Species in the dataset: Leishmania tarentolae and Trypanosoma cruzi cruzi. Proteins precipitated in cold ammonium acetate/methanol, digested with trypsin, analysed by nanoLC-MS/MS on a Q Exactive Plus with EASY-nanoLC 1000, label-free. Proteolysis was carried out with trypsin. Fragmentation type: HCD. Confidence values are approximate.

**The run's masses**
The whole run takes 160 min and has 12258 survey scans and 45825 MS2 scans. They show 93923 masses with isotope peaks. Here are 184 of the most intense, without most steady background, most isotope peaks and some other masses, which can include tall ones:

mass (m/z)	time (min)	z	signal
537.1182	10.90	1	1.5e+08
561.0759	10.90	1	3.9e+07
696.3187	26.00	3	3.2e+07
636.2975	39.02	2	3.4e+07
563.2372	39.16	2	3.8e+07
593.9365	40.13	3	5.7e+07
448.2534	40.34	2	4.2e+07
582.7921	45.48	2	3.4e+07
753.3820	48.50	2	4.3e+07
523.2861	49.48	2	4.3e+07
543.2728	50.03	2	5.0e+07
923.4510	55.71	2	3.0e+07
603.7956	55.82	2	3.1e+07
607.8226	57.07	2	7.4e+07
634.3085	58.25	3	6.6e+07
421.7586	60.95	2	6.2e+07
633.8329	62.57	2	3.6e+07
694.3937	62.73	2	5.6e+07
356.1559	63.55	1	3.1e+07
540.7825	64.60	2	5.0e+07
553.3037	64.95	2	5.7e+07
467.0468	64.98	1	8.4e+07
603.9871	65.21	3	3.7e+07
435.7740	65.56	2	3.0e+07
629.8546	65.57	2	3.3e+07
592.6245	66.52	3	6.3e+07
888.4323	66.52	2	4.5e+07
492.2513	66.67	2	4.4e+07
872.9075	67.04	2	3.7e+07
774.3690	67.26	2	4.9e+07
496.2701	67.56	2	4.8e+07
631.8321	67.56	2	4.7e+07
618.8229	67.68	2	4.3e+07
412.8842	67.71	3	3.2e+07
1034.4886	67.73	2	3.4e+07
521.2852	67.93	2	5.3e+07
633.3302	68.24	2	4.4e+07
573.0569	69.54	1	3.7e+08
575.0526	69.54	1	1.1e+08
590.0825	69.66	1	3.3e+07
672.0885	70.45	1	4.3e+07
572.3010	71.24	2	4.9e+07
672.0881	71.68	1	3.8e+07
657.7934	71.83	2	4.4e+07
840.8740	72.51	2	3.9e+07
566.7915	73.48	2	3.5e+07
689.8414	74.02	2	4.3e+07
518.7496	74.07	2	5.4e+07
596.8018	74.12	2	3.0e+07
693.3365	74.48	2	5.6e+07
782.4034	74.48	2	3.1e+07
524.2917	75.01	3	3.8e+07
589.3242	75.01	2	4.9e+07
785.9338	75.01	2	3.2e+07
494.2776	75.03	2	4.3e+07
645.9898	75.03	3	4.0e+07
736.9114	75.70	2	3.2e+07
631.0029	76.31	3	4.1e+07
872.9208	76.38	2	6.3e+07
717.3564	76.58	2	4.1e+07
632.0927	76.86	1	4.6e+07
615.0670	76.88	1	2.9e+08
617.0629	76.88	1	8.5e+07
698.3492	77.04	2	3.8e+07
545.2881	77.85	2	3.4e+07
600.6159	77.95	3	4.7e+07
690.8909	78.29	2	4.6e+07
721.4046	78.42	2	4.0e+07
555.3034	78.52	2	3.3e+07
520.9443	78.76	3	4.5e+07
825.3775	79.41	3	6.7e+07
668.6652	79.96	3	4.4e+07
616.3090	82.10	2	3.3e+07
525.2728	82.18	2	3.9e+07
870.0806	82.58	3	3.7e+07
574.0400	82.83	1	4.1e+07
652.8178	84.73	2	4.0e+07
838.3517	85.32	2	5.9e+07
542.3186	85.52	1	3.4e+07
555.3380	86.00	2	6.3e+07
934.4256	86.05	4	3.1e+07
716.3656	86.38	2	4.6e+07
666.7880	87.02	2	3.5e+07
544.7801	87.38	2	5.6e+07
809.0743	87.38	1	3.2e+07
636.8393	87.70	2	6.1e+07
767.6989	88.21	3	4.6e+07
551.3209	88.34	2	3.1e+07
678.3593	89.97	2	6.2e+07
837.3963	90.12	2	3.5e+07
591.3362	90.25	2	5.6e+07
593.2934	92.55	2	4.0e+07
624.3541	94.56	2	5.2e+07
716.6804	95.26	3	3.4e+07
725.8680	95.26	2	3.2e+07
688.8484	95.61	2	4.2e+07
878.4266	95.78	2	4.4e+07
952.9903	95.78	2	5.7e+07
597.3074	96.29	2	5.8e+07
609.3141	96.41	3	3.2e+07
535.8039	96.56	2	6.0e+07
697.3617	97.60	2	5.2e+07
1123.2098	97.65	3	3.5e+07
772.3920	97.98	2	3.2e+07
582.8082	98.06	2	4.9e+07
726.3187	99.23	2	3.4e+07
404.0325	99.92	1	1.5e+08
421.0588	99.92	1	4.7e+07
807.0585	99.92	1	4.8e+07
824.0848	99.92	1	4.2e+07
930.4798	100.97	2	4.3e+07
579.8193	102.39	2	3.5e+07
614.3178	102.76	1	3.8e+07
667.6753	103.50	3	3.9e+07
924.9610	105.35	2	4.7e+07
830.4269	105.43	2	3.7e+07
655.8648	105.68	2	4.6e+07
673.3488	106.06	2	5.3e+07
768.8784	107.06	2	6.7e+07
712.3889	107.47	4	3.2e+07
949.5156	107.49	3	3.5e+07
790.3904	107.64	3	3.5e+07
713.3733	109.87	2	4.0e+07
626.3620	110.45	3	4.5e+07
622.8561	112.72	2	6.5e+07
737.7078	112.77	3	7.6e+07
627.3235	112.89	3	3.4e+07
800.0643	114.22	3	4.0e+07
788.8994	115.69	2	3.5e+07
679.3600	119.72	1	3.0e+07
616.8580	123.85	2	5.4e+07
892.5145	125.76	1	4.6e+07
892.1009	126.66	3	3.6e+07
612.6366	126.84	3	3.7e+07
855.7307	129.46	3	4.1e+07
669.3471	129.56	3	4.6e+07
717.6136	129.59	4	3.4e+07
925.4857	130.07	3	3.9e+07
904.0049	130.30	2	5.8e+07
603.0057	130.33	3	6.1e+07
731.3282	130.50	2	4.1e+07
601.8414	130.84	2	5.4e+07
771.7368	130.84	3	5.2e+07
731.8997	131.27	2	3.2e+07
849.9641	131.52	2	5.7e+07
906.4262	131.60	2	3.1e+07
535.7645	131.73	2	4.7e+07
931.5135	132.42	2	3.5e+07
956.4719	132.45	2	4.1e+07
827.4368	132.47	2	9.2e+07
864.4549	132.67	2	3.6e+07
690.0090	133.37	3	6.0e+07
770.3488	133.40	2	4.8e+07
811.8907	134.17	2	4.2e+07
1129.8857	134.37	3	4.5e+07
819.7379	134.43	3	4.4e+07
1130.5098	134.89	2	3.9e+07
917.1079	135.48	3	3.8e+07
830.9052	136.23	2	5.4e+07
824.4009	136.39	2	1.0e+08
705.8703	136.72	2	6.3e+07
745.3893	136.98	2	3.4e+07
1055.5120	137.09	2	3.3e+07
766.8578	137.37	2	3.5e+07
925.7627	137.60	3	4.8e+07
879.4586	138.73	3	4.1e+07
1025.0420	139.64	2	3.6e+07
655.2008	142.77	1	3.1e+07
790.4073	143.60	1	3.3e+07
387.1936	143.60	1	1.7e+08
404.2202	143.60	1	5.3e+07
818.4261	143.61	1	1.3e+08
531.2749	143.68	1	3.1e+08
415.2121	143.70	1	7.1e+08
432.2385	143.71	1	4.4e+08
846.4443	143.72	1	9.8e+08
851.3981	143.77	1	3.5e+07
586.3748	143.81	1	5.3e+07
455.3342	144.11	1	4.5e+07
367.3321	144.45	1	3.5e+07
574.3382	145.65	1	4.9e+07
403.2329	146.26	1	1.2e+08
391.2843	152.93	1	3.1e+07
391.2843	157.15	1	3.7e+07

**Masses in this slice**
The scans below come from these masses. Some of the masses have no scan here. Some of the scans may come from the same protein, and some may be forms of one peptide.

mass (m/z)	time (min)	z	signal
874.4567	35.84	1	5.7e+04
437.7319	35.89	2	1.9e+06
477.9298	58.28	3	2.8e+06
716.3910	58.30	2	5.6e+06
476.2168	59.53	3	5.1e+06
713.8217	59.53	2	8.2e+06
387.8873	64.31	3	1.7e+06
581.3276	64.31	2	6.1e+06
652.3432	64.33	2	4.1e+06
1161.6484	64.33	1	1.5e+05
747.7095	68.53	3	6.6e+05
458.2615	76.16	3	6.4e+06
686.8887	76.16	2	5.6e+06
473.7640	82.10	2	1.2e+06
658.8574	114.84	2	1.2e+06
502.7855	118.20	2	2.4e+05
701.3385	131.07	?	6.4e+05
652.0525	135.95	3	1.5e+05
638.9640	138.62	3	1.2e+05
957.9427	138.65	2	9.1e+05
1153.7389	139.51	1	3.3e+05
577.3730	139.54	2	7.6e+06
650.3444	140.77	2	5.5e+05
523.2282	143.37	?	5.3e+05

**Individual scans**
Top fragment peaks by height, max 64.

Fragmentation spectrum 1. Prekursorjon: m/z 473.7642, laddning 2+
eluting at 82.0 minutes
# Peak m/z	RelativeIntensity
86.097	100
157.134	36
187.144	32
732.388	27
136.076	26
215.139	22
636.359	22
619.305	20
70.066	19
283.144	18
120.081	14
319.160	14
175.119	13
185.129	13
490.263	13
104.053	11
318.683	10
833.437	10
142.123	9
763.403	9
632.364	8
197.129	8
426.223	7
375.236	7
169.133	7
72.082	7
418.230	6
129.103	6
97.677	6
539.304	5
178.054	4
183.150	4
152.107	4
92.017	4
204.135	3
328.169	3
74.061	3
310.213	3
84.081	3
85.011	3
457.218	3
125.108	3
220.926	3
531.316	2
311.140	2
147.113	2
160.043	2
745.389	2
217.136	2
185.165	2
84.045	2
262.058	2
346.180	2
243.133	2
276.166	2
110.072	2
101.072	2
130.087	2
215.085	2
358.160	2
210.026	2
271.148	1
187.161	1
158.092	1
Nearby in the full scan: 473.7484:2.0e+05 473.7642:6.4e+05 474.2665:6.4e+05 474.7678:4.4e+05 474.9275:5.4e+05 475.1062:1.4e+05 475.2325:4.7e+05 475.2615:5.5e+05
Marked peaks: 175.119 = y1; 276.166 = y2; 375.236 = y3; 490.263 = y4; 619.305 = y5; 732.388 = y6; 833.437 = y7; 215.139 = b2; 158.092 = y1-NH3; 197.129 = b2-H2O; 310.213 = b3-H2O; 187.144 = a2; 243.133 = internal-LE; 358.160 = internal-LED; 72.082 = Imm-V; 74.061 = Imm-T; 84.045 = Imm-E-H2O; 86.097 = Imm-L/I
Interpretation: LTLEDVTR
ID confidence: 99%

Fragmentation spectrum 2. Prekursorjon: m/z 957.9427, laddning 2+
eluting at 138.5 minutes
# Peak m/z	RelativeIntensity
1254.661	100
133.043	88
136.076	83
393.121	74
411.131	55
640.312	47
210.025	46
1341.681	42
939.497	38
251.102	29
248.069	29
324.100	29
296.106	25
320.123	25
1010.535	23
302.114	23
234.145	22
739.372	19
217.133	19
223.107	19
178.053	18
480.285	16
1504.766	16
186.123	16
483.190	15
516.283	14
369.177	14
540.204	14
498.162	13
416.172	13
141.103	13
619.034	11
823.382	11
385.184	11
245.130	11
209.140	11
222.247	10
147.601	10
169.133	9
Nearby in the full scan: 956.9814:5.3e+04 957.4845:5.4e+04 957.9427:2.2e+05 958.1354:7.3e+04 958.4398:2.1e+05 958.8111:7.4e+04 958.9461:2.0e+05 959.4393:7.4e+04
Marked peaks: 234.145 = y2; 480.285 = y4; 640.312 = y5; 739.372 = y6; 939.497 = y8; 1010.535 = y9; 1254.661 = y11; 1341.681 = y12; 1504.766 = y13; 251.102 = b2; 411.131 = b3; 393.121 = b3-H2O; 223.107 = a2; 217.133 = internal-PF-CO; 245.130 = internal-PF; 248.069 = internal-SC[+57.0215]; 296.106 = internal-C[+57.0215]Y-CO; 324.100 = internal-C[+57.0215]Y; 498.162 = internal-SC[+57.0215]YS; 516.283 = internal-PFASL; 133.043 = Imm-C(cam); 136.076 = Imm-Y
Interpretation: YSC[+57.0215]YSPFASLVC[+57.0215]FVSK
ID confidence: 99%

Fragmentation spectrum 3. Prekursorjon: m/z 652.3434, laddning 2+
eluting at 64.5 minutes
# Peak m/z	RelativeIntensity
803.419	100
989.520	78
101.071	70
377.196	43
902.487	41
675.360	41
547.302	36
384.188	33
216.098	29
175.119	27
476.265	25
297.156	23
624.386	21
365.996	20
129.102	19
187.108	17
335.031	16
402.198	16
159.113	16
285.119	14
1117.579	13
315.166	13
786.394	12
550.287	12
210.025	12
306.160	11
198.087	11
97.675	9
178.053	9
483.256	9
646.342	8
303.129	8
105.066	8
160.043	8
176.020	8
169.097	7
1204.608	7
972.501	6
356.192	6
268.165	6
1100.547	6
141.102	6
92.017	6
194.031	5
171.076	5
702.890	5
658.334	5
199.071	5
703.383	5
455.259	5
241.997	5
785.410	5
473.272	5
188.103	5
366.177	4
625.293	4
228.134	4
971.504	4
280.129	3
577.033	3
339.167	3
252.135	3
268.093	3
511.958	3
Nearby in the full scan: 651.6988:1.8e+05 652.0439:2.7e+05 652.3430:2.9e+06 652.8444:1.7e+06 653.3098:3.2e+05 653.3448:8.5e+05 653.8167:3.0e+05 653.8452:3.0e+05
Marked peaks: 175.119 = y1; 306.160 = y2; 377.196 = y3; 476.265 = y4; 547.302 = y5; 675.360 = y6; 803.419 = y7; 902.487 = y8; 989.520 = y9; 1117.579 = y10; 1204.608 = y11; 187.108 = b2; 315.166 = b3; 402.198 = b4; 658.334 = y6-NH3; 786.394 = y7-NH3; 971.504 = y9-H2O; 972.501 = y9-NH3; 1100.547 = y10-NH3; 550.287 = y10-H2O++; 169.097 = b2-H2O; 297.156 = b3-H2O; 384.188 = b4-H2O; 483.256 = b5-H2O; 159.113 = a2; 188.103 = internal-SQ-CO; 198.087 = internal-SQ-H2O; 216.098 = internal-SQ; 228.134 = internal-VQ; 285.119 = internal-SQS-H2O; 303.129 = internal-SQS; 356.192 = internal-VQQ; 101.071 = Imm-Q
Interpretation: VSQSVQQAVAMR
ID confidence: 99%

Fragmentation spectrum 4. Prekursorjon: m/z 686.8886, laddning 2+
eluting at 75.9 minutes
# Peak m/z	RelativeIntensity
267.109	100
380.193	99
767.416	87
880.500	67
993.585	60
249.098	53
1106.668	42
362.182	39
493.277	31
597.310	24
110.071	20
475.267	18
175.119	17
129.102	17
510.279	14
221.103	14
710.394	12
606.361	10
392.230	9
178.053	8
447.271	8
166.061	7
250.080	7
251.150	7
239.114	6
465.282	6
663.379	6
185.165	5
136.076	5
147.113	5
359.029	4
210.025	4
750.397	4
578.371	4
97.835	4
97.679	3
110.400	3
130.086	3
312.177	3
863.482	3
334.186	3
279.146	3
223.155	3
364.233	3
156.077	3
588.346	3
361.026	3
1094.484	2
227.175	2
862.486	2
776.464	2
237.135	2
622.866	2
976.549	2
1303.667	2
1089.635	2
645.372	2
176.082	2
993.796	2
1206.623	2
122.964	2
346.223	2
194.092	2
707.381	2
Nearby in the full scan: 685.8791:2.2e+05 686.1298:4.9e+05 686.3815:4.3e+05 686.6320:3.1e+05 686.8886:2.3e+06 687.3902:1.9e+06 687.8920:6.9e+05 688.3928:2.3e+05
Marked peaks: 175.119 = y1; 312.177 = y2; 510.279 = y4; 597.310 = y5; 710.394 = y6; 767.416 = y7; 880.500 = y8; 993.585 = y9; 1106.668 = y10; 267.109 = b2; 380.193 = b3; 493.277 = b4; 606.361 = b5; 663.379 = b6; 776.464 = b7; 862.486 = y8-H2O; 976.549 = y9-NH3; 1089.635 = y10-NH3; 249.098 = b2-H2O; 362.182 = b3-H2O; 475.267 = b4-H2O; 588.346 = b5-H2O; 645.372 = b6-H2O; 239.114 = a2; 465.282 = a4; 223.155 = internal-HL-CO; 227.175 = internal-LL; 251.150 = internal-HL; 364.233 = internal-HLL; 110.071 = Imm-H
Interpretation: EHLLLGLSPTHR
ID confidence: 99%

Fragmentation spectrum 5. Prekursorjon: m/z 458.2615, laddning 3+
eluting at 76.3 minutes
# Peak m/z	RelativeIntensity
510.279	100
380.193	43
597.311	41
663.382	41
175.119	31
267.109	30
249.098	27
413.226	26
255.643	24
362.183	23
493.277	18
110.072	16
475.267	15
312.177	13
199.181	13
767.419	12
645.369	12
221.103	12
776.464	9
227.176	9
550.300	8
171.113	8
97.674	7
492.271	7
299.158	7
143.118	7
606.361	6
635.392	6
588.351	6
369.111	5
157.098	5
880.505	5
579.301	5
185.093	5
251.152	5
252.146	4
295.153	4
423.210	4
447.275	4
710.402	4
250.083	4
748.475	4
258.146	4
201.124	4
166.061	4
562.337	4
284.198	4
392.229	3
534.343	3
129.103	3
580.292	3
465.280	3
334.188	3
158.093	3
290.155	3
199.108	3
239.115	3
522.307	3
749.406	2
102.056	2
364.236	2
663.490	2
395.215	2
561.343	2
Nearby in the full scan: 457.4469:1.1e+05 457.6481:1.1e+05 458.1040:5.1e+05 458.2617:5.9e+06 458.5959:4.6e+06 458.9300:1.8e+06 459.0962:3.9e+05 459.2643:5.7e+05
The same neutral mass as scan 4, at another charge and at about the same time. Shared peaks include that scan's b7, y1, y2, y4, y5, y6, y7 and y8.
Marked peaks: 175.119 = y1; 312.177 = y2; 413.226 = y3; 510.279 = y4; 255.643 = y4++; 597.311 = y5; 299.158 = y5++; 710.402 = y6; 767.419 = y7; 880.505 = y8; 267.109 = b2; 380.193 = b3; 493.277 = b4; 606.361 = b5; 663.382 = b6; 776.464 = b7; 158.093 = y1-NH3; 295.153 = y2-NH3; 395.215 = y3-H2O; 492.271 = y4-H2O; 579.301 = y5-H2O; 290.155 = y5-H2O++; 749.406 = y7-H2O; 249.098 = b2-H2O; 362.183 = b3-H2O; 475.267 = b4-H2O; 588.351 = b5-H2O; 645.369 = b6-H2O; 102.056 = a1; 239.115 = a2; 465.280 = a4; 635.392 = a6; 748.475 = a7; 143.118 = internal-LG-CO; 157.098 = internal-SP-CO; 171.113 = internal-LG; 185.093 = internal-SP; 199.108 = internal-PT; 199.181 = internal-LL-CO; 201.124 = internal-LS; 227.176 = internal-LL; 251.152 = internal-HL; 258.146 = internal-GLS; 284.198 = internal-LLG; 364.236 = internal-HLL; 110.072 = Imm-H
Interpretation: EHLLLGLSPTHR
ID confidence: 99%

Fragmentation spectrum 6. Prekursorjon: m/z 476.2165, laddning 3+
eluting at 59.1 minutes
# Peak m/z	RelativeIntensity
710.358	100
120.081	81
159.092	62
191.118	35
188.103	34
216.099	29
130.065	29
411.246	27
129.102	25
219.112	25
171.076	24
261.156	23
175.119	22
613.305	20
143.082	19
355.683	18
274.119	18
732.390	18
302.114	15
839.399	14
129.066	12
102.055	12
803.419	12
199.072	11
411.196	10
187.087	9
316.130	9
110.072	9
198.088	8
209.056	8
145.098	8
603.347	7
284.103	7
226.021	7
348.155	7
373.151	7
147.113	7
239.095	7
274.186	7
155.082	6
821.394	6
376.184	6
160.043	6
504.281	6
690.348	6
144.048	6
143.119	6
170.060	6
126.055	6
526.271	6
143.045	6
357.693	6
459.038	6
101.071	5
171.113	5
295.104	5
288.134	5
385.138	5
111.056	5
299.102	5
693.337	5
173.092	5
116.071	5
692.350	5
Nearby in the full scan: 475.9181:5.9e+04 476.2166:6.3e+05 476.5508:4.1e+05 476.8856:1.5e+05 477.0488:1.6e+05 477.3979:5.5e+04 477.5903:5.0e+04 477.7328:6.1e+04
Marked peaks: 175.119 = y1; 274.186 = y2; 411.246 = y3; 526.271 = y4; 613.305 = y5; 710.358 = y6; 355.683 = y6++; 839.399 = y7; 216.099 = b2; 692.350 = y6-H2O; 693.337 = y6-NH3; 821.394 = y7-H2O; 411.196 = y7-H2O++; 198.088 = b2-H2O; 199.072 = b2-NH3; 385.138 = b4-NH3; 188.103 = a2; 145.098 = internal-TA-CO; 155.082 = internal-TA-H2O; 173.092 = internal-TA; 274.119 = internal-DW-CO; 288.134 = internal-WE-CO; 302.114 = internal-DW; 316.130 = internal-WE; 373.151 = internal-ADW; 102.055 = Imm-E; 110.072 = Imm-H; 159.092 = Imm-W
Interpretation: NTADWEPSDHVR
ID confidence: 99%

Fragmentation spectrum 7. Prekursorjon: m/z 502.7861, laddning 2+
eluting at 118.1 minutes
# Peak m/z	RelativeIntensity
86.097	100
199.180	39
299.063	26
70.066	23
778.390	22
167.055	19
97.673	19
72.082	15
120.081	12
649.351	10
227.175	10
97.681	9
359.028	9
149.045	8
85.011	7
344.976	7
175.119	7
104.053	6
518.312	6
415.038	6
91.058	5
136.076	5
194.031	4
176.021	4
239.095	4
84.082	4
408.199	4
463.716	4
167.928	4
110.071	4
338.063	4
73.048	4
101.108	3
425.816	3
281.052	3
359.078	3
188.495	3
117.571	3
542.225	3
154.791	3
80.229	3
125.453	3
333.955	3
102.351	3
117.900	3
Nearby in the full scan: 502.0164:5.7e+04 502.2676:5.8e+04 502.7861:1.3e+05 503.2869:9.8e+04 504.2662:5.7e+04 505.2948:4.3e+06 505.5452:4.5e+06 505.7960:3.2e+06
Marked peaks: 175.119 = y1; 518.312 = y4; 649.351 = y5; 778.390 = y6; 227.175 = b2; 199.180 = a2; 72.082 = Imm-V; 86.097 = Imm-L/I; 104.053 = Imm-M
Interpretation: LLEMVMLR
ID confidence: 60%

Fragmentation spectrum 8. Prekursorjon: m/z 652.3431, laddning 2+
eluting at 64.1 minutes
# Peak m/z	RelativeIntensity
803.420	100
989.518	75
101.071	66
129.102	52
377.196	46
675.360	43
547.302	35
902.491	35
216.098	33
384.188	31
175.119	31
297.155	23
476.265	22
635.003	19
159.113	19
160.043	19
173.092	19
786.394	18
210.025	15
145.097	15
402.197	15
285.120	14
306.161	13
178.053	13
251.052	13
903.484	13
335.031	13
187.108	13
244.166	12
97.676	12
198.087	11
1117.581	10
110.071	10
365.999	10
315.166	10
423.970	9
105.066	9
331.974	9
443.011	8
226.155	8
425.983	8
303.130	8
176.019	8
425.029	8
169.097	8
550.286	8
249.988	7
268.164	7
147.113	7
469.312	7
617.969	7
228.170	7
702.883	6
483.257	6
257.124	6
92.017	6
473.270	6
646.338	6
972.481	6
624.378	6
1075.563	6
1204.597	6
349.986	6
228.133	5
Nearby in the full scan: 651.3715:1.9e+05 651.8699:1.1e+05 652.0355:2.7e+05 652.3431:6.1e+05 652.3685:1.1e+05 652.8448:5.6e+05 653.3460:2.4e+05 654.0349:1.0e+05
The same precursor as scan 3 and at about the same time. Recurring here: that scan's y3, y4, y5, y6, y7, y8, y9 and y10.
Marked peaks: 175.119 = y1; 306.161 = y2; 377.196 = y3; 476.265 = y4; 547.302 = y5; 675.360 = y6; 803.420 = y7; 902.491 = y8; 989.518 = y9; 1117.581 = y10; 187.108 = b2; 315.166 = b3; 402.197 = b4; 786.394 = y7-NH3; 550.286 = y10-H2O++; 169.097 = b2-H2O; 297.155 = b3-H2O; 384.188 = b4-H2O; 483.257 = b5-H2O; 159.113 = a2; 198.087 = internal-SQ-H2O; 216.098 = internal-SQ; 228.133 = internal-VQ; 257.124 = internal-QQ; 285.120 = internal-SQS-H2O; 303.130 = internal-SQS; 101.071 = Imm-Q
Interpretation: VSQSVQQAVAMR
ID confidence: 99%

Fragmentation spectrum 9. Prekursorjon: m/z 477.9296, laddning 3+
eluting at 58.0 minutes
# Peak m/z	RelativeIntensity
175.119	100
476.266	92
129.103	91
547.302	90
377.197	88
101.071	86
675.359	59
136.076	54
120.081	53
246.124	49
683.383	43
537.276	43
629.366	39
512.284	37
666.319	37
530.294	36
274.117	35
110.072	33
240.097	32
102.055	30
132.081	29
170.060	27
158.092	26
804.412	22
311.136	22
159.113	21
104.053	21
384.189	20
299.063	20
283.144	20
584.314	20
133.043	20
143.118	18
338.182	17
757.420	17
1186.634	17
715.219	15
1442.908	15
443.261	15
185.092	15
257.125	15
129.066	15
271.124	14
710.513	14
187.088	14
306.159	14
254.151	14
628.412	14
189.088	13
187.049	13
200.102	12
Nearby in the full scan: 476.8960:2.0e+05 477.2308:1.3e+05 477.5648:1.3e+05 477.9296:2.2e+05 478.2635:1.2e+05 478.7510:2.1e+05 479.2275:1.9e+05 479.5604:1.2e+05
Relative to scan 3, this peptide measures about 128.09 Da heavier. Recurring here: that scan's y1, y2, y3, y4, y5 and y6. Shifted by that mass: scan 3's b3 to 443.261 (b4 here), b4 to 530.294 (b5 here).
Marked peaks: 175.119 = y1; 306.159 = y2; 377.197 = y3; 476.266 = y4; 547.302 = y5; 675.359 = y6; 338.182 = y6++; 443.261 = b4; 530.294 = b5; 629.366 = b6; 757.420 = b7; 158.092 = y1-NH3; 512.284 = b5-H2O; 101.071 = Imm-Q; 104.053 = Imm-M
Interpretation: KVSQSVQQAVAMR
ID confidence: 99%

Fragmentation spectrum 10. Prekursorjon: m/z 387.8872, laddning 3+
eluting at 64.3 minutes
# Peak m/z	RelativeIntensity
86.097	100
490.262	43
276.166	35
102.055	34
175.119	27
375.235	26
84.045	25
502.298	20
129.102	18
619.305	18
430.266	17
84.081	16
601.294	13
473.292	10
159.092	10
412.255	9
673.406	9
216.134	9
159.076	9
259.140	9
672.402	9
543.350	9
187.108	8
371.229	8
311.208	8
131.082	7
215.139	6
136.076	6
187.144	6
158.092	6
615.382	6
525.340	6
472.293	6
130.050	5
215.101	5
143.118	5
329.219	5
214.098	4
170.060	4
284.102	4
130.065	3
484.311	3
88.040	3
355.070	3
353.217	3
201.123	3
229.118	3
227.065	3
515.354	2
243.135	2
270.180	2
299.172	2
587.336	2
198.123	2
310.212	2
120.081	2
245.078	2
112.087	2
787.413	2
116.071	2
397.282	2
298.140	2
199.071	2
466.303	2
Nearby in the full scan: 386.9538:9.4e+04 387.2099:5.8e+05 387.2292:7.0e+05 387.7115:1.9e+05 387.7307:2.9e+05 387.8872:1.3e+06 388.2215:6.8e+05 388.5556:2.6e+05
Relative to scan 1, the neutral mass is about 215.13 Da heavier. Shared peaks include scan 1's y1, y2, y3, y4 and y5. Shifted by that mass: scan 1's b2 to 430.266 (b4 here).
Marked peaks: 175.119 = y1; 276.166 = y2; 375.235 = y3; 490.262 = y4; 619.305 = y5; 216.134 = b2; 329.219 = b3; 430.266 = b4; 543.350 = b5; 787.413 = b7; 158.092 = y1-NH3; 259.140 = y2-NH3; 601.294 = y5-H2O; 198.123 = b2-H2O; 311.208 = b3-H2O; 412.255 = b4-H2O; 525.340 = b5-H2O; 515.354 = a5; 187.108 = internal-DV-CO; 187.144 = internal-LT-CO; 201.123 = internal-VT; 215.101 = internal-DV; 215.139 = internal-LT; 227.065 = internal-ED-H2O; 243.135 = internal-LE; 245.078 = internal-ED; 84.045 = Imm-E-H2O; 84.081 = Imm-K-NH3; 86.097 = Imm-L/I; 88.040 = Imm-D; 102.055 = Imm-E; 112.087 = Imm-R-NH3
Interpretation: SKLTLEDVTR
ID confidence: 99%

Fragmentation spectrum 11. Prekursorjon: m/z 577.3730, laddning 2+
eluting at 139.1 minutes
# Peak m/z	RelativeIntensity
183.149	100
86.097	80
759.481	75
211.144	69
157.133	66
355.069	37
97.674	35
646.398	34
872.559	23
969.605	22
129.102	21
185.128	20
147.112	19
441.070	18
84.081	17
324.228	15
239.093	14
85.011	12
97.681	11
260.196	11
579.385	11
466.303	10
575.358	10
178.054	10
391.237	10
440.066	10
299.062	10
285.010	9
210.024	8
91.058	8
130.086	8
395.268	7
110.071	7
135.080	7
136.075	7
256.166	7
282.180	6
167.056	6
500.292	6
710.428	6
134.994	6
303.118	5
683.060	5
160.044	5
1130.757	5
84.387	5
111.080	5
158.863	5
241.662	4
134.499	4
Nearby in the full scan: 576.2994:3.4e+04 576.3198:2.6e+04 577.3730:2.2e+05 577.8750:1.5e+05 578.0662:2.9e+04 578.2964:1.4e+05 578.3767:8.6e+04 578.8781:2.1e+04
Marked peaks: 147.112 = y1; 260.196 = y2; 391.237 = y3; 575.358 = y5; 646.398 = y6; 759.481 = y7; 872.559 = y8; 185.128 = b2; 282.180 = b3; 395.268 = b4; 579.385 = b6; 129.102 = y1-H2O; 130.086 = y1-NH3; 157.133 = a2; 183.149 = internal-LP-CO; 211.144 = internal-LP; 256.166 = internal-LAA; 324.228 = internal-LPL; 466.303 = internal-PLLAA; 84.081 = Imm-K-NH3; 86.097 = Imm-L/I
Interpretation: ALPLLAALMLK
ID confidence: 99%

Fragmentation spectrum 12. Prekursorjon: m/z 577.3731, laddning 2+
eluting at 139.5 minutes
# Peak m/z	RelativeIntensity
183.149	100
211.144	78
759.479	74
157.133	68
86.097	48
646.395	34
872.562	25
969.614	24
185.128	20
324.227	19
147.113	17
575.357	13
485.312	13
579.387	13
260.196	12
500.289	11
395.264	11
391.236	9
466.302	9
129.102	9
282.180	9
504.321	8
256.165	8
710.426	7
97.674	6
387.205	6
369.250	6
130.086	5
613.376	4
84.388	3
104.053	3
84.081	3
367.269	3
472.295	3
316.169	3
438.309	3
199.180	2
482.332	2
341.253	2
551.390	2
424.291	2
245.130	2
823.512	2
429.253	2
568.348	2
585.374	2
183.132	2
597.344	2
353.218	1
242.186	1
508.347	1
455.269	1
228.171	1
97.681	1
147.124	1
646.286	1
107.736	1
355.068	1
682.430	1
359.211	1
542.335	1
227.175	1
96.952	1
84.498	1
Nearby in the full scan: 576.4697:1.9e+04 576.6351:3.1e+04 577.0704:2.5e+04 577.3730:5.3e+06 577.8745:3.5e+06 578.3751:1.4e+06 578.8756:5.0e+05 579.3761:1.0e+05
The same precursor as scan 11 and at about the same time. Recurring here: that scan's b6, y1, y2, y3, y5, y6, y7 and y8.
Marked peaks: 147.113 = y1; 260.196 = y2; 391.236 = y3; 504.321 = y4; 575.357 = y5; 646.395 = y6; 759.479 = y7; 872.562 = y8; 969.614 = y9; 485.312 = y9++; 185.128 = b2; 282.180 = b3; 395.264 = b4; 508.347 = b5; 579.387 = b6; 129.102 = y1-H2O; 130.086 = y1-NH3; 242.186 = y2-H2O; 157.133 = a2; 367.269 = a4; 551.390 = a6; 183.149 = internal-LP-CO; 199.180 = internal-LL-CO; 211.144 = internal-LP; 227.175 = internal-LL; 245.130 = internal-LM; 256.165 = internal-LAA; 316.169 = internal-ALM; 324.227 = internal-LPL; 369.250 = internal-LLAA; 387.205 = internal-AALM; 429.253 = internal-ALML; 466.302 = internal-PLLAA; 84.081 = Imm-K-NH3; 86.097 = Imm-L/I; 104.053 = Imm-M
Interpretation: ALPLLAALMLK
ID confidence: 99%

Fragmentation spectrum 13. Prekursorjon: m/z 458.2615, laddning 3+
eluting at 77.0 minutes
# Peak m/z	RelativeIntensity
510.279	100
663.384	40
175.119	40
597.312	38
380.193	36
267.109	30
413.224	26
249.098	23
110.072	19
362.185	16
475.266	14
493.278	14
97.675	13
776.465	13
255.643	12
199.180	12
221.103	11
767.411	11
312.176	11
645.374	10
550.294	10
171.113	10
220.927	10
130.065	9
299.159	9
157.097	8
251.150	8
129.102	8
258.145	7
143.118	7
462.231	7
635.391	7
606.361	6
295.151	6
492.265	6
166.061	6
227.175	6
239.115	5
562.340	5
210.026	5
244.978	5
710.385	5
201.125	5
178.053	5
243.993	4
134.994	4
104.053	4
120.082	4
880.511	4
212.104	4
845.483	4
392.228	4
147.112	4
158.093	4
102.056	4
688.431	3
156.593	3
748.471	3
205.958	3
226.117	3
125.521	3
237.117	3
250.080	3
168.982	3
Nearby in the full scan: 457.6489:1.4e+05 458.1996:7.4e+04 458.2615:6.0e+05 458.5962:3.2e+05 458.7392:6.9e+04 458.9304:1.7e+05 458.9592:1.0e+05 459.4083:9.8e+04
The same precursor as scan 5. Recurring here: scan 5's y1, y2, y3, y4, y4++, y5, y5++ and y7.
Marked peaks: 175.119 = y1; 312.176 = y2; 156.593 = y2++; 413.224 = y3; 510.279 = y4; 255.643 = y4++; 597.312 = y5; 299.159 = y5++; 767.411 = y7; 267.109 = b2; 380.193 = b3; 493.278 = b4; 606.361 = b5; 663.384 = b6; 776.465 = b7; 158.093 = y1-NH3; 295.151 = y2-NH3; 492.265 = y4-H2O; 249.098 = b2-H2O; 362.185 = b3-H2O; 475.266 = b4-H2O; 645.374 = b6-H2O; 845.483 = b8-H2O; 102.056 = a1; 239.115 = a2; 635.391 = a6; 748.471 = a7; 143.118 = internal-LG-CO; 171.113 = internal-LG; 199.180 = internal-LL-CO; 201.125 = internal-LS; 227.175 = internal-LL; 251.150 = internal-HL; 258.145 = internal-GLS; 110.072 = Imm-H
Interpretation: EHLLLGLSPTHR
ID confidence: 99%

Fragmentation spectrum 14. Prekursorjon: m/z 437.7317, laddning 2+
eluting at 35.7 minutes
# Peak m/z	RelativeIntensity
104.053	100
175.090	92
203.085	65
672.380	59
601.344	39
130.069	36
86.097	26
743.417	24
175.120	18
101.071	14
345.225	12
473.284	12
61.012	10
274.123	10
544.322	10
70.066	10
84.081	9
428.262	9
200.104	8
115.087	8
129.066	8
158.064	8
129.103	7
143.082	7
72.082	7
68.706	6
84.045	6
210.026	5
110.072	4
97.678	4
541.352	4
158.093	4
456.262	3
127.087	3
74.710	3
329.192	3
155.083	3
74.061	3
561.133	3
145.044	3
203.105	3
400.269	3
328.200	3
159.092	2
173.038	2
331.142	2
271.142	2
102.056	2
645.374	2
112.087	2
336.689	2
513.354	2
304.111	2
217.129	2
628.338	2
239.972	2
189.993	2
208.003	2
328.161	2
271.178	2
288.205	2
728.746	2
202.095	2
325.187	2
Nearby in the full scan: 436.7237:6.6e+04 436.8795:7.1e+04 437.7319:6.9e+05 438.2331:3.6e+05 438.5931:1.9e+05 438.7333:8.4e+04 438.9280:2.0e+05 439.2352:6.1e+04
Marked peaks: 175.120 = y1; 288.205 = y2; 345.225 = y3; 473.284 = y4; 544.322 = y5; 601.344 = y6; 672.380 = y7; 743.417 = y8; 203.085 = b2; 274.123 = b3; 331.142 = b4; 158.093 = y1-NH3; 271.178 = y2-NH3; 328.200 = y3-NH3; 456.262 = y4-NH3; 175.090 = a2; 115.087 = internal-AA-CO; 129.066 = internal-AG; 143.082 = internal-AA; 200.104 = internal-AQ; 271.142 = internal-AAGA; 328.161 = internal-AGAQ; 84.045 = Imm-Q-NH3; 86.097 = Imm-L/I; 101.071 = Imm-Q; 104.053 = Imm-M; 112.087 = Imm-R-NH3
Interpretation: MAAGAQGLR
ID confidence: 99%

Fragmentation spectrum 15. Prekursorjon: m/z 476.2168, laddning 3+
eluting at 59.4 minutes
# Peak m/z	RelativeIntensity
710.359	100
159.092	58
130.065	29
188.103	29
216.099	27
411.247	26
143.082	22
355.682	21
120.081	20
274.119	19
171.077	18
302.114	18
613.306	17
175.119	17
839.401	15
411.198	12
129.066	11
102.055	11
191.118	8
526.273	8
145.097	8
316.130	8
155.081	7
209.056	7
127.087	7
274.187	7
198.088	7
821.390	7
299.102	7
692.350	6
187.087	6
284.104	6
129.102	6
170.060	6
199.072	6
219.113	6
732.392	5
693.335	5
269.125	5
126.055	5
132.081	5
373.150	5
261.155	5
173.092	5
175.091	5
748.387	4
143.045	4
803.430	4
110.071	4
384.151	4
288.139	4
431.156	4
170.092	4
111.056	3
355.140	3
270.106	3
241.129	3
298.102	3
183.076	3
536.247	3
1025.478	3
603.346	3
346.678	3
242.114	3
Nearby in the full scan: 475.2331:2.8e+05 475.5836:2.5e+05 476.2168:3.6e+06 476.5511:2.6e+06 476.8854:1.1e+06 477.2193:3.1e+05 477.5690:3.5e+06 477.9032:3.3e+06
Same precursor as scan 6 and at about the same time. Recurring here: that scan's y1, y2, y3, y4, y5, y6, y6++ and y7.
Marked peaks: 175.119 = y1; 274.187 = y2; 411.247 = y3; 526.273 = y4; 613.306 = y5; 710.359 = y6; 355.682 = y6++; 839.401 = y7; 1025.478 = y8; 216.099 = b2; 692.350 = y6-H2O; 693.335 = y6-NH3; 346.678 = y6-H2O++; 821.390 = y7-H2O; 411.198 = y7-H2O++; 198.088 = b2-H2O; 199.072 = b2-NH3; 269.125 = b3-H2O; 270.106 = b3-NH3; 384.151 = b4-H2O; 188.103 = a2; 145.097 = internal-TA-CO; 155.081 = internal-TA-H2O; 173.092 = internal-TA; 274.119 = internal-DW-CO; 302.114 = internal-DW; 316.130 = internal-WE; 373.150 = internal-ADW; 431.156 = internal-DWE; 536.247 = internal-PSDHV; 102.055 = Imm-E; 110.071 = Imm-H; 159.092 = Imm-W
Interpretation: NTADWEPSDHVR
ID confidence: 99%

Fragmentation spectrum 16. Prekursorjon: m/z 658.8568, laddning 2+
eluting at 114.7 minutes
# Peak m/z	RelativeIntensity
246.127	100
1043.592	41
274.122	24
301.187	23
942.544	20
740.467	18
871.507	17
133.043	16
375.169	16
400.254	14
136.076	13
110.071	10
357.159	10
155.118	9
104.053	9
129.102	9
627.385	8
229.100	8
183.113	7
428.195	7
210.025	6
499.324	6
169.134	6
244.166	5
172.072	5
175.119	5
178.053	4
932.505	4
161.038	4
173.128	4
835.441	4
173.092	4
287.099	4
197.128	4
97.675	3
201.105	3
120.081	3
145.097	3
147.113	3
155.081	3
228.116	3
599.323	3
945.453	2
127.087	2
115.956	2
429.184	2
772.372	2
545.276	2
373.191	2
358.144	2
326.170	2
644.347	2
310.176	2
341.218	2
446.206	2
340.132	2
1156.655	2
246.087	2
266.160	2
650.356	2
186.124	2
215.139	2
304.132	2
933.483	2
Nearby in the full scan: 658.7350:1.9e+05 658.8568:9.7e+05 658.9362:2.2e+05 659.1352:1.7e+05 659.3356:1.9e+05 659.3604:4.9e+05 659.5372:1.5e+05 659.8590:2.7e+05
Marked peaks: 147.113 = y1; 244.166 = y2; 301.187 = y3; 400.254 = y4; 499.324 = y5; 627.385 = y6; 740.467 = y7; 871.507 = y8; 942.544 = y9; 1043.592 = y10; 274.122 = b2; 375.169 = b3; 446.206 = b4; 129.102 = y1-H2O; 357.159 = b3-H2O; 428.195 = b4-H2O; 133.043 = a1; 246.127 = a2; 127.087 = internal-GP-CO; 145.097 = internal-TA-CO; 155.081 = internal-GP; 173.092 = internal-TA; 197.128 = internal-LT-H2O; 215.139 = internal-LT; 304.132 = internal-TAM; 341.218 = internal-LQV; 373.191 = internal-MLQ; 104.053 = Imm-M
Interpretation: C[+57.0215]LTAMLQVVGPK
ID confidence: 99%
Probably mixed in: NGDVGTDKVYVGAMNVPVEFHKPHVAAFYK/5 at m/z 658.74, with 172.072 = b2; 287.099 = b3; 310.176 = y2; 599.323 = y5; 835.441 = y7; 932.505 = y8

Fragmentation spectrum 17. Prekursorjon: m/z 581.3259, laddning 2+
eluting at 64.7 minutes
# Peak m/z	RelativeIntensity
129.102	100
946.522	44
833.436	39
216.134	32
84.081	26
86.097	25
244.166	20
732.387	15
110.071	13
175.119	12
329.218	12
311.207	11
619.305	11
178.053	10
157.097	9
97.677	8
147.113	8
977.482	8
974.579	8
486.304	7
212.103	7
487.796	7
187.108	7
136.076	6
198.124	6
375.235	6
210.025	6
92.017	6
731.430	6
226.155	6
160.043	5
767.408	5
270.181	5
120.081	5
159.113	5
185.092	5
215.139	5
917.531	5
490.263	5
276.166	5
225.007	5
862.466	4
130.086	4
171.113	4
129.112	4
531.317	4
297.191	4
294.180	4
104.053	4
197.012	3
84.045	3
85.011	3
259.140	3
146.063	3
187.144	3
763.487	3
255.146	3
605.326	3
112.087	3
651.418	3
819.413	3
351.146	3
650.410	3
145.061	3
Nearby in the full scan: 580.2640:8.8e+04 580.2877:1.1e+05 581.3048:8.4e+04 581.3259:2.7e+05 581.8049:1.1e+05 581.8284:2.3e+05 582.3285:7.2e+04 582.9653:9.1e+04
The same neutral mass as scan 10, in a different charge state and at about the same time. Shared peaks include that scan's b2, b3, y1, y2, y3, y4 and y5.
Marked peaks: 175.119 = y1; 276.166 = y2; 375.235 = y3; 490.263 = y4; 619.305 = y5; 732.387 = y6; 833.436 = y7; 946.522 = y8; 216.134 = b2; 329.218 = b3; 259.140 = y2-NH3; 198.124 = b2-H2O; 311.207 = b3-H2O; 84.045 = Imm-E-H2O; 84.081 = Imm-K-NH3; 86.097 = Imm-L/I; 112.087 = Imm-R-NH3; 129.112 = Imm-R
Interpretation: SKLTLEDVTR
ID confidence: 99%

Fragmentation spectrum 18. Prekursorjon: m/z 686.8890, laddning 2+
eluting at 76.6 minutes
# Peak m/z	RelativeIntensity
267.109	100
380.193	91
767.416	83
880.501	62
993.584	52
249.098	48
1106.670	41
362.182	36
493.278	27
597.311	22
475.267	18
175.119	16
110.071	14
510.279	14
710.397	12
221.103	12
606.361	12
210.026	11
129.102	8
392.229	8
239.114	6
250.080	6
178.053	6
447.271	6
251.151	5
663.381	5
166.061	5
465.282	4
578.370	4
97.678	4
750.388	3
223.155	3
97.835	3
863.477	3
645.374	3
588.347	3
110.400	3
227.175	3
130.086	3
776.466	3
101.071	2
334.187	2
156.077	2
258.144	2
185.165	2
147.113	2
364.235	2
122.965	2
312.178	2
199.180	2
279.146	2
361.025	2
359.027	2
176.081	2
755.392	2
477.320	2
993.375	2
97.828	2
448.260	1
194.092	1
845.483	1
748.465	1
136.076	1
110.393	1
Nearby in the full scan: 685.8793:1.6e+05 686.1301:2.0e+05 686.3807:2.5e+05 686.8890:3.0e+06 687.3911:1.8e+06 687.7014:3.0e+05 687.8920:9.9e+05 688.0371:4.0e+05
The same neutral mass as scan 5, at another charge and at about the same time. The peaks in common include that scan's b7, y1, y2, y4, y5, y6, y7 and y8.
Marked peaks: 175.119 = y1; 312.178 = y2; 510.279 = y4; 597.311 = y5; 710.397 = y6; 767.416 = y7; 880.501 = y8; 993.584 = y9; 1106.670 = y10; 267.109 = b2; 380.193 = b3; 493.278 = b4; 606.361 = b5; 663.381 = b6; 776.466 = b7; 750.388 = y7-NH3; 863.477 = y8-NH3; 249.098 = b2-H2O; 362.182 = b3-H2O; 475.267 = b4-H2O; 588.347 = b5-H2O; 645.374 = b6-H2O; 845.483 = b8-H2O; 239.114 = a2; 465.282 = a4; 578.370 = a5; 199.180 = internal-LL-CO; 223.155 = internal-HL-CO; 227.175 = internal-LL; 251.151 = internal-HL; 258.144 = internal-GLS; 364.235 = internal-HLL; 477.320 = internal-HLLL; 110.071 = Imm-H
Interpretation: EHLLLGLSPTHR
ID confidence: 99%

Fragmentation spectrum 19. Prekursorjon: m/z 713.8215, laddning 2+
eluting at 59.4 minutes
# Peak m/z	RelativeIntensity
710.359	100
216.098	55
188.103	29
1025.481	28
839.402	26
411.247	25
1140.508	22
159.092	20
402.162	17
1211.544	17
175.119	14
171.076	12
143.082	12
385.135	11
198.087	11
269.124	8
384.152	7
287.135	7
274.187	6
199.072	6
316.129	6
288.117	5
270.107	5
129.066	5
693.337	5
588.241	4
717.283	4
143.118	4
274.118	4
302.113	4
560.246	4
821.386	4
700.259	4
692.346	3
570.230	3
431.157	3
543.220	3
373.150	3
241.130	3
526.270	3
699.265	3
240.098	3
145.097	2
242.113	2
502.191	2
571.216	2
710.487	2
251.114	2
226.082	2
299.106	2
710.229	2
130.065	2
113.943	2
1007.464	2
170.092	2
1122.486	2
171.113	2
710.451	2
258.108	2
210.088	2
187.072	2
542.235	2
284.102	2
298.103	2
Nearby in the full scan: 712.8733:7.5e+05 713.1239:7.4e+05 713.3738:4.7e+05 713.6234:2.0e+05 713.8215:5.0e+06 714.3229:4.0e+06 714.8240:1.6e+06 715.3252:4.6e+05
The same neutral mass as scan 15, in a different charge state and at about the same time. Shared peaks include that scan's b2, y1, y2, y3, y4, y6, y7 and y8.
Marked peaks: 175.119 = y1; 274.187 = y2; 411.247 = y3; 526.270 = y4; 710.359 = y6; 839.402 = y7; 1025.481 = y8; 1140.508 = y9; 1211.544 = y10; 216.098 = b2; 287.135 = b3; 402.162 = b4; 588.241 = b5; 717.283 = b6; 692.346 = y6-H2O; 693.337 = y6-NH3; 821.386 = y7-H2O; 1007.464 = y8-H2O; 198.087 = b2-H2O; 199.072 = b2-NH3; 269.124 = b3-H2O; 270.107 = b3-NH3; 384.152 = b4-H2O; 385.135 = b4-NH3; 570.230 = b5-H2O; 571.216 = b5-NH3; 700.259 = b6-NH3; 188.103 = a2; 560.246 = a5; 187.072 = internal-AD; 274.118 = internal-DW-CO; 288.117 = internal-TAD; 302.113 = internal-DW; 316.129 = internal-WE; 373.150 = internal-ADW; 431.157 = internal-DWE; 502.191 = internal-ADWE; 159.092 = Imm-W
Interpretation: NTADWEPSDHVR
ID confidence: 99%

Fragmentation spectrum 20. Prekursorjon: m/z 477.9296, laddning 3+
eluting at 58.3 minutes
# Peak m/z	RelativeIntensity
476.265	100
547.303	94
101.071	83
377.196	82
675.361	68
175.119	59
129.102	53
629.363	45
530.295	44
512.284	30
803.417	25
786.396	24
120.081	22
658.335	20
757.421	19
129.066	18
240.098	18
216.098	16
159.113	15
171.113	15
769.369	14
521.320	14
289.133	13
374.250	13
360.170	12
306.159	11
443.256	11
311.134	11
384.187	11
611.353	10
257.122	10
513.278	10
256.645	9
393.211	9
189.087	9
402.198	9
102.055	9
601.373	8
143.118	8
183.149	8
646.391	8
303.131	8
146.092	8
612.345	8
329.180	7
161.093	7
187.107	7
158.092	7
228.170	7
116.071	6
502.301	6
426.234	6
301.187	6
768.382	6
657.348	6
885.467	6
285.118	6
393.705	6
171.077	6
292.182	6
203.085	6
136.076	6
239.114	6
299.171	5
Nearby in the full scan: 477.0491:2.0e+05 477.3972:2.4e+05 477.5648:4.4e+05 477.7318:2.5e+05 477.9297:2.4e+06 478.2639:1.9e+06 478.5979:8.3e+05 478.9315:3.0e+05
The same precursor as scan 9 and at about the same time. Shared peaks include scan 9's b6, b7, y1, y2, y3, y4, y5 and y6.
Marked peaks: 175.119 = y1; 306.159 = y2; 377.196 = y3; 476.265 = y4; 547.303 = y5; 675.361 = y6; 803.417 = y7; 228.170 = b2; 530.295 = b5; 629.363 = b6; 757.421 = b7; 158.092 = y1-NH3; 289.133 = y2-NH3; 360.170 = y3-NH3; 658.335 = y6-NH3; 786.396 = y7-NH3; 426.234 = b4-NH3; 512.284 = b5-H2O; 256.645 = b5-H2O++; 611.353 = b6-H2O; 502.301 = a5; 143.118 = internal-AV-CO; 159.113 = internal-VS-CO; 171.113 = internal-AV; 187.107 = internal-VS; 203.085 = internal-AM; 216.098 = internal-SQ; 285.118 = internal-SQS-H2O; 299.171 = internal-QAV; 303.131 = internal-SQS; 402.198 = internal-VSQS; 101.071 = Imm-Q
Interpretation: KVSQSVQQAVAMR
ID confidence: 99%

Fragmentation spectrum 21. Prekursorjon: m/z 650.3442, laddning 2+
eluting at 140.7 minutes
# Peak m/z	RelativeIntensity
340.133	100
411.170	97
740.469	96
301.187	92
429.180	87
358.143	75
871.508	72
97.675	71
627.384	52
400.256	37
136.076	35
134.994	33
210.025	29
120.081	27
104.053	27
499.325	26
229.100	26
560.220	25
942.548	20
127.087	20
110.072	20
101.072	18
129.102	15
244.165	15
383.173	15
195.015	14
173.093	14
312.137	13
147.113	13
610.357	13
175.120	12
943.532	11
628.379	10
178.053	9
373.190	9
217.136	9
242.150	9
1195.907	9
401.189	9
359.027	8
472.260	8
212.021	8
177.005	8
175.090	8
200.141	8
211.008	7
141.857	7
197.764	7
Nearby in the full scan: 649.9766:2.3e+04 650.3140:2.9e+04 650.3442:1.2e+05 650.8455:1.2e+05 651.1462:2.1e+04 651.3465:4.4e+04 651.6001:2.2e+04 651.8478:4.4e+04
Against scan 16, this peptide measures about 17.03 Da lighter. Recurring here: that scan's y2, y3, y4, y5, y6, y7, y8 and y9. Shifted by that mass: that scan's b3 to 358.143, b4 to 429.180.
Marked peaks: 147.113 = y1; 244.165 = y2; 301.187 = y3; 400.256 = y4; 499.325 = y5; 627.384 = y6; 740.469 = y7; 871.508 = y8; 942.548 = y9; 358.143 = b3; 429.180 = b4; 560.220 = b5; 129.102 = y1-H2O; 610.357 = y6-NH3; 340.133 = b3-H2O; 411.170 = b4-H2O; 229.100 = a2; 173.093 = internal-TA; 242.150 = internal-LQ; 373.190 = internal-MLQ; 472.260 = internal-MLQV; 101.072 = Imm-Q; 104.053 = Imm-M
Interpretation: C[+39.9949]LTAMLQVVGPK
ID confidence: 70%

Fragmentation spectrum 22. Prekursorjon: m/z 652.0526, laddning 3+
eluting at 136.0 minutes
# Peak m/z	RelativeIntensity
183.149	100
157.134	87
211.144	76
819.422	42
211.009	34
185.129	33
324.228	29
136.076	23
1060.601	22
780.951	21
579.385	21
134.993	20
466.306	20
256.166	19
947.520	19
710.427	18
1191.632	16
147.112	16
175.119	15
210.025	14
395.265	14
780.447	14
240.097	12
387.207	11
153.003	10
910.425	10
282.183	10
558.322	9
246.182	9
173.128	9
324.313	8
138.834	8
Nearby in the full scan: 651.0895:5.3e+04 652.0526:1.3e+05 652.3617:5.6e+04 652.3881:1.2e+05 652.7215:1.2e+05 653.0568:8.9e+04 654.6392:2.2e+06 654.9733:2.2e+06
Compared with scan 12, this peptide measures about 800.40 Da heavier. Recurring here: that scan's b2, b3, b4, b6 and y1. Moved by the same mass: that scan's y2 to 1060.601 (y9 here), y3 to 1191.632 (y10 here).
Marked peaks: 147.112 = y1; 246.182 = y2; 819.422 = y7; 947.520 = y8; 1060.601 = y9; 1191.632 = y10; 780.447 = y14++; 185.129 = b2; 282.183 = b3; 395.265 = b4; 579.385 = b6; 157.134 = a2; 256.166 = internal-LAA; 324.228 = internal-LPL; 387.207 = internal-AALM; 466.306 = internal-PLLAA; 780.951 = y14++ M+1
Interpretation: ALPLLAALMLKTSEQQVK
ID confidence: 99%

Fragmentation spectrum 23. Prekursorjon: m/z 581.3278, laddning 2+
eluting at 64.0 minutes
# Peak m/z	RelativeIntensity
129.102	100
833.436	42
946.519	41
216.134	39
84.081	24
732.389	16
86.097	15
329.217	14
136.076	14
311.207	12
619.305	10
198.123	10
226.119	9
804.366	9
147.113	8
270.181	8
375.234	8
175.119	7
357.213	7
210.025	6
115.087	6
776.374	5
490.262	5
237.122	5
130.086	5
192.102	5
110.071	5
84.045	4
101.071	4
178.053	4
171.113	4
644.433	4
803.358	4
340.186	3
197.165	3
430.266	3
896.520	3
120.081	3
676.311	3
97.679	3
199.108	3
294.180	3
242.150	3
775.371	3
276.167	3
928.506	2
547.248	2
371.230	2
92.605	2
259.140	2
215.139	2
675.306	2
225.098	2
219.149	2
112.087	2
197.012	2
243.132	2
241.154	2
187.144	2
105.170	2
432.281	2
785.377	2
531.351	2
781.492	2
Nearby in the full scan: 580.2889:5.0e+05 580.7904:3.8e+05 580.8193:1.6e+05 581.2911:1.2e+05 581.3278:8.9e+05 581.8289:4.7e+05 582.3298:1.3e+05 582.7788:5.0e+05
The same neutral mass as scan 10, at another charge and at about the same time. Recurring here: that scan's b2, b3, b4, y1, y2, y3, y4 and y5.
Marked peaks: 175.119 = y1; 276.167 = y2; 375.234 = y3; 490.262 = y4; 619.305 = y5; 732.389 = y6; 833.436 = y7; 946.519 = y8; 216.134 = b2; 329.217 = b3; 430.266 = b4; 259.140 = y2-NH3; 928.506 = y8-H2O; 198.123 = b2-H2O; 199.108 = b2-NH3; 311.207 = b3-H2O; 187.144 = internal-LT-CO; 215.139 = internal-LT; 243.132 = internal-LE; 84.045 = Imm-E-H2O; 84.081 = Imm-K-NH3; 86.097 = Imm-L/I; 112.087 = Imm-R-NH3
Interpretation: SKLTLEDVTR
ID confidence: 99%

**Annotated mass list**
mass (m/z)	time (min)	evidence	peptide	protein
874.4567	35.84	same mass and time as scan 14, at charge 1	MAAGAQGLR	Uncharacterized protein (A0A640KU21)
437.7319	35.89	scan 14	MAAGAQGLR	Uncharacterized protein (A0A640KU21)
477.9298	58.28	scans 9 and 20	KVSQSVQQAVAMR	Uncharacterized protein (A0A640KU21)
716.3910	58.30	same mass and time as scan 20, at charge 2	KVSQSVQQAVAMR	Uncharacterized protein (A0A640KU21)
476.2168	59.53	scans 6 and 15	NTADWEPSDHVR	Uncharacterized protein (A0A640KU21)
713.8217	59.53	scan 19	NTADWEPSDHVR	Uncharacterized protein (A0A640KU21)
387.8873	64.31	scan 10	SKLTLEDVTR	Uncharacterized protein (A0A640KU21)
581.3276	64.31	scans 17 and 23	SKLTLEDVTR	Uncharacterized protein (A0A640KU21)
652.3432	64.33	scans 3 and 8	VSQSVQQAVAMR	Uncharacterized protein (A0A640KU21)
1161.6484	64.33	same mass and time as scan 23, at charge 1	SKLTLEDVTR	Uncharacterized protein (A0A640KU21)
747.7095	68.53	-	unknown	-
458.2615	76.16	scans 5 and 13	EHLLLGLSPTHR	Uncharacterized protein (A0A640KU21)
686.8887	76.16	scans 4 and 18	EHLLLGLSPTHR	Uncharacterized protein (A0A640KU21)
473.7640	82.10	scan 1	LTLEDVTR	Uncharacterized protein (A0A640KU21)
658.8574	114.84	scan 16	C[+57.0215]LTAMLQVVGPK	Uncharacterized protein (A0A640KU21)
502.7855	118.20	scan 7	LLEMVMLR (uncertain)	Uncharacterized protein (A0A640KU21), if the peptide is right
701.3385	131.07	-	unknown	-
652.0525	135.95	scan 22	ALPLLAALMLKTSEQQVK	Uncharacterized protein (A0A640KU21)
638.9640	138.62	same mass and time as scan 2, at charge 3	YSC[+57.0215]YSPFASLVC[+57.0215]FVSK	Uncharacterized protein (A0A640KU21)
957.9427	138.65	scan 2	YSC[+57.0215]YSPFASLVC[+57.0215]FVSK	Uncharacterized protein (A0A640KU21)
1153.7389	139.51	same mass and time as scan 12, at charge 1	ALPLLAALMLK	Uncharacterized protein (A0A640KU21)
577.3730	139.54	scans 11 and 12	ALPLLAALMLK	Uncharacterized protein (A0A640KU21)
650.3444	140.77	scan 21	C[+39.9949]LTAMLQVVGPK (uncertain)	Uncharacterized protein (A0A640KU21), if the peptide is right
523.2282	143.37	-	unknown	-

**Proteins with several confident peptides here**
- Scans 1, 2, 3, 4, 5, 6, 8, 9, 10, 11, 12, 13, 14, 15, 16, 17, 18, 19, 20, 22 and 23: 11 peptides of Uncharacterized protein (LtaPh_3549900, A0A640KU21). These scans cover residues 581-589, 605-632, 700-724, 749-764, 770-781 and 811-822 of its 1020 residues. Scans 7 and 21 may belong here too.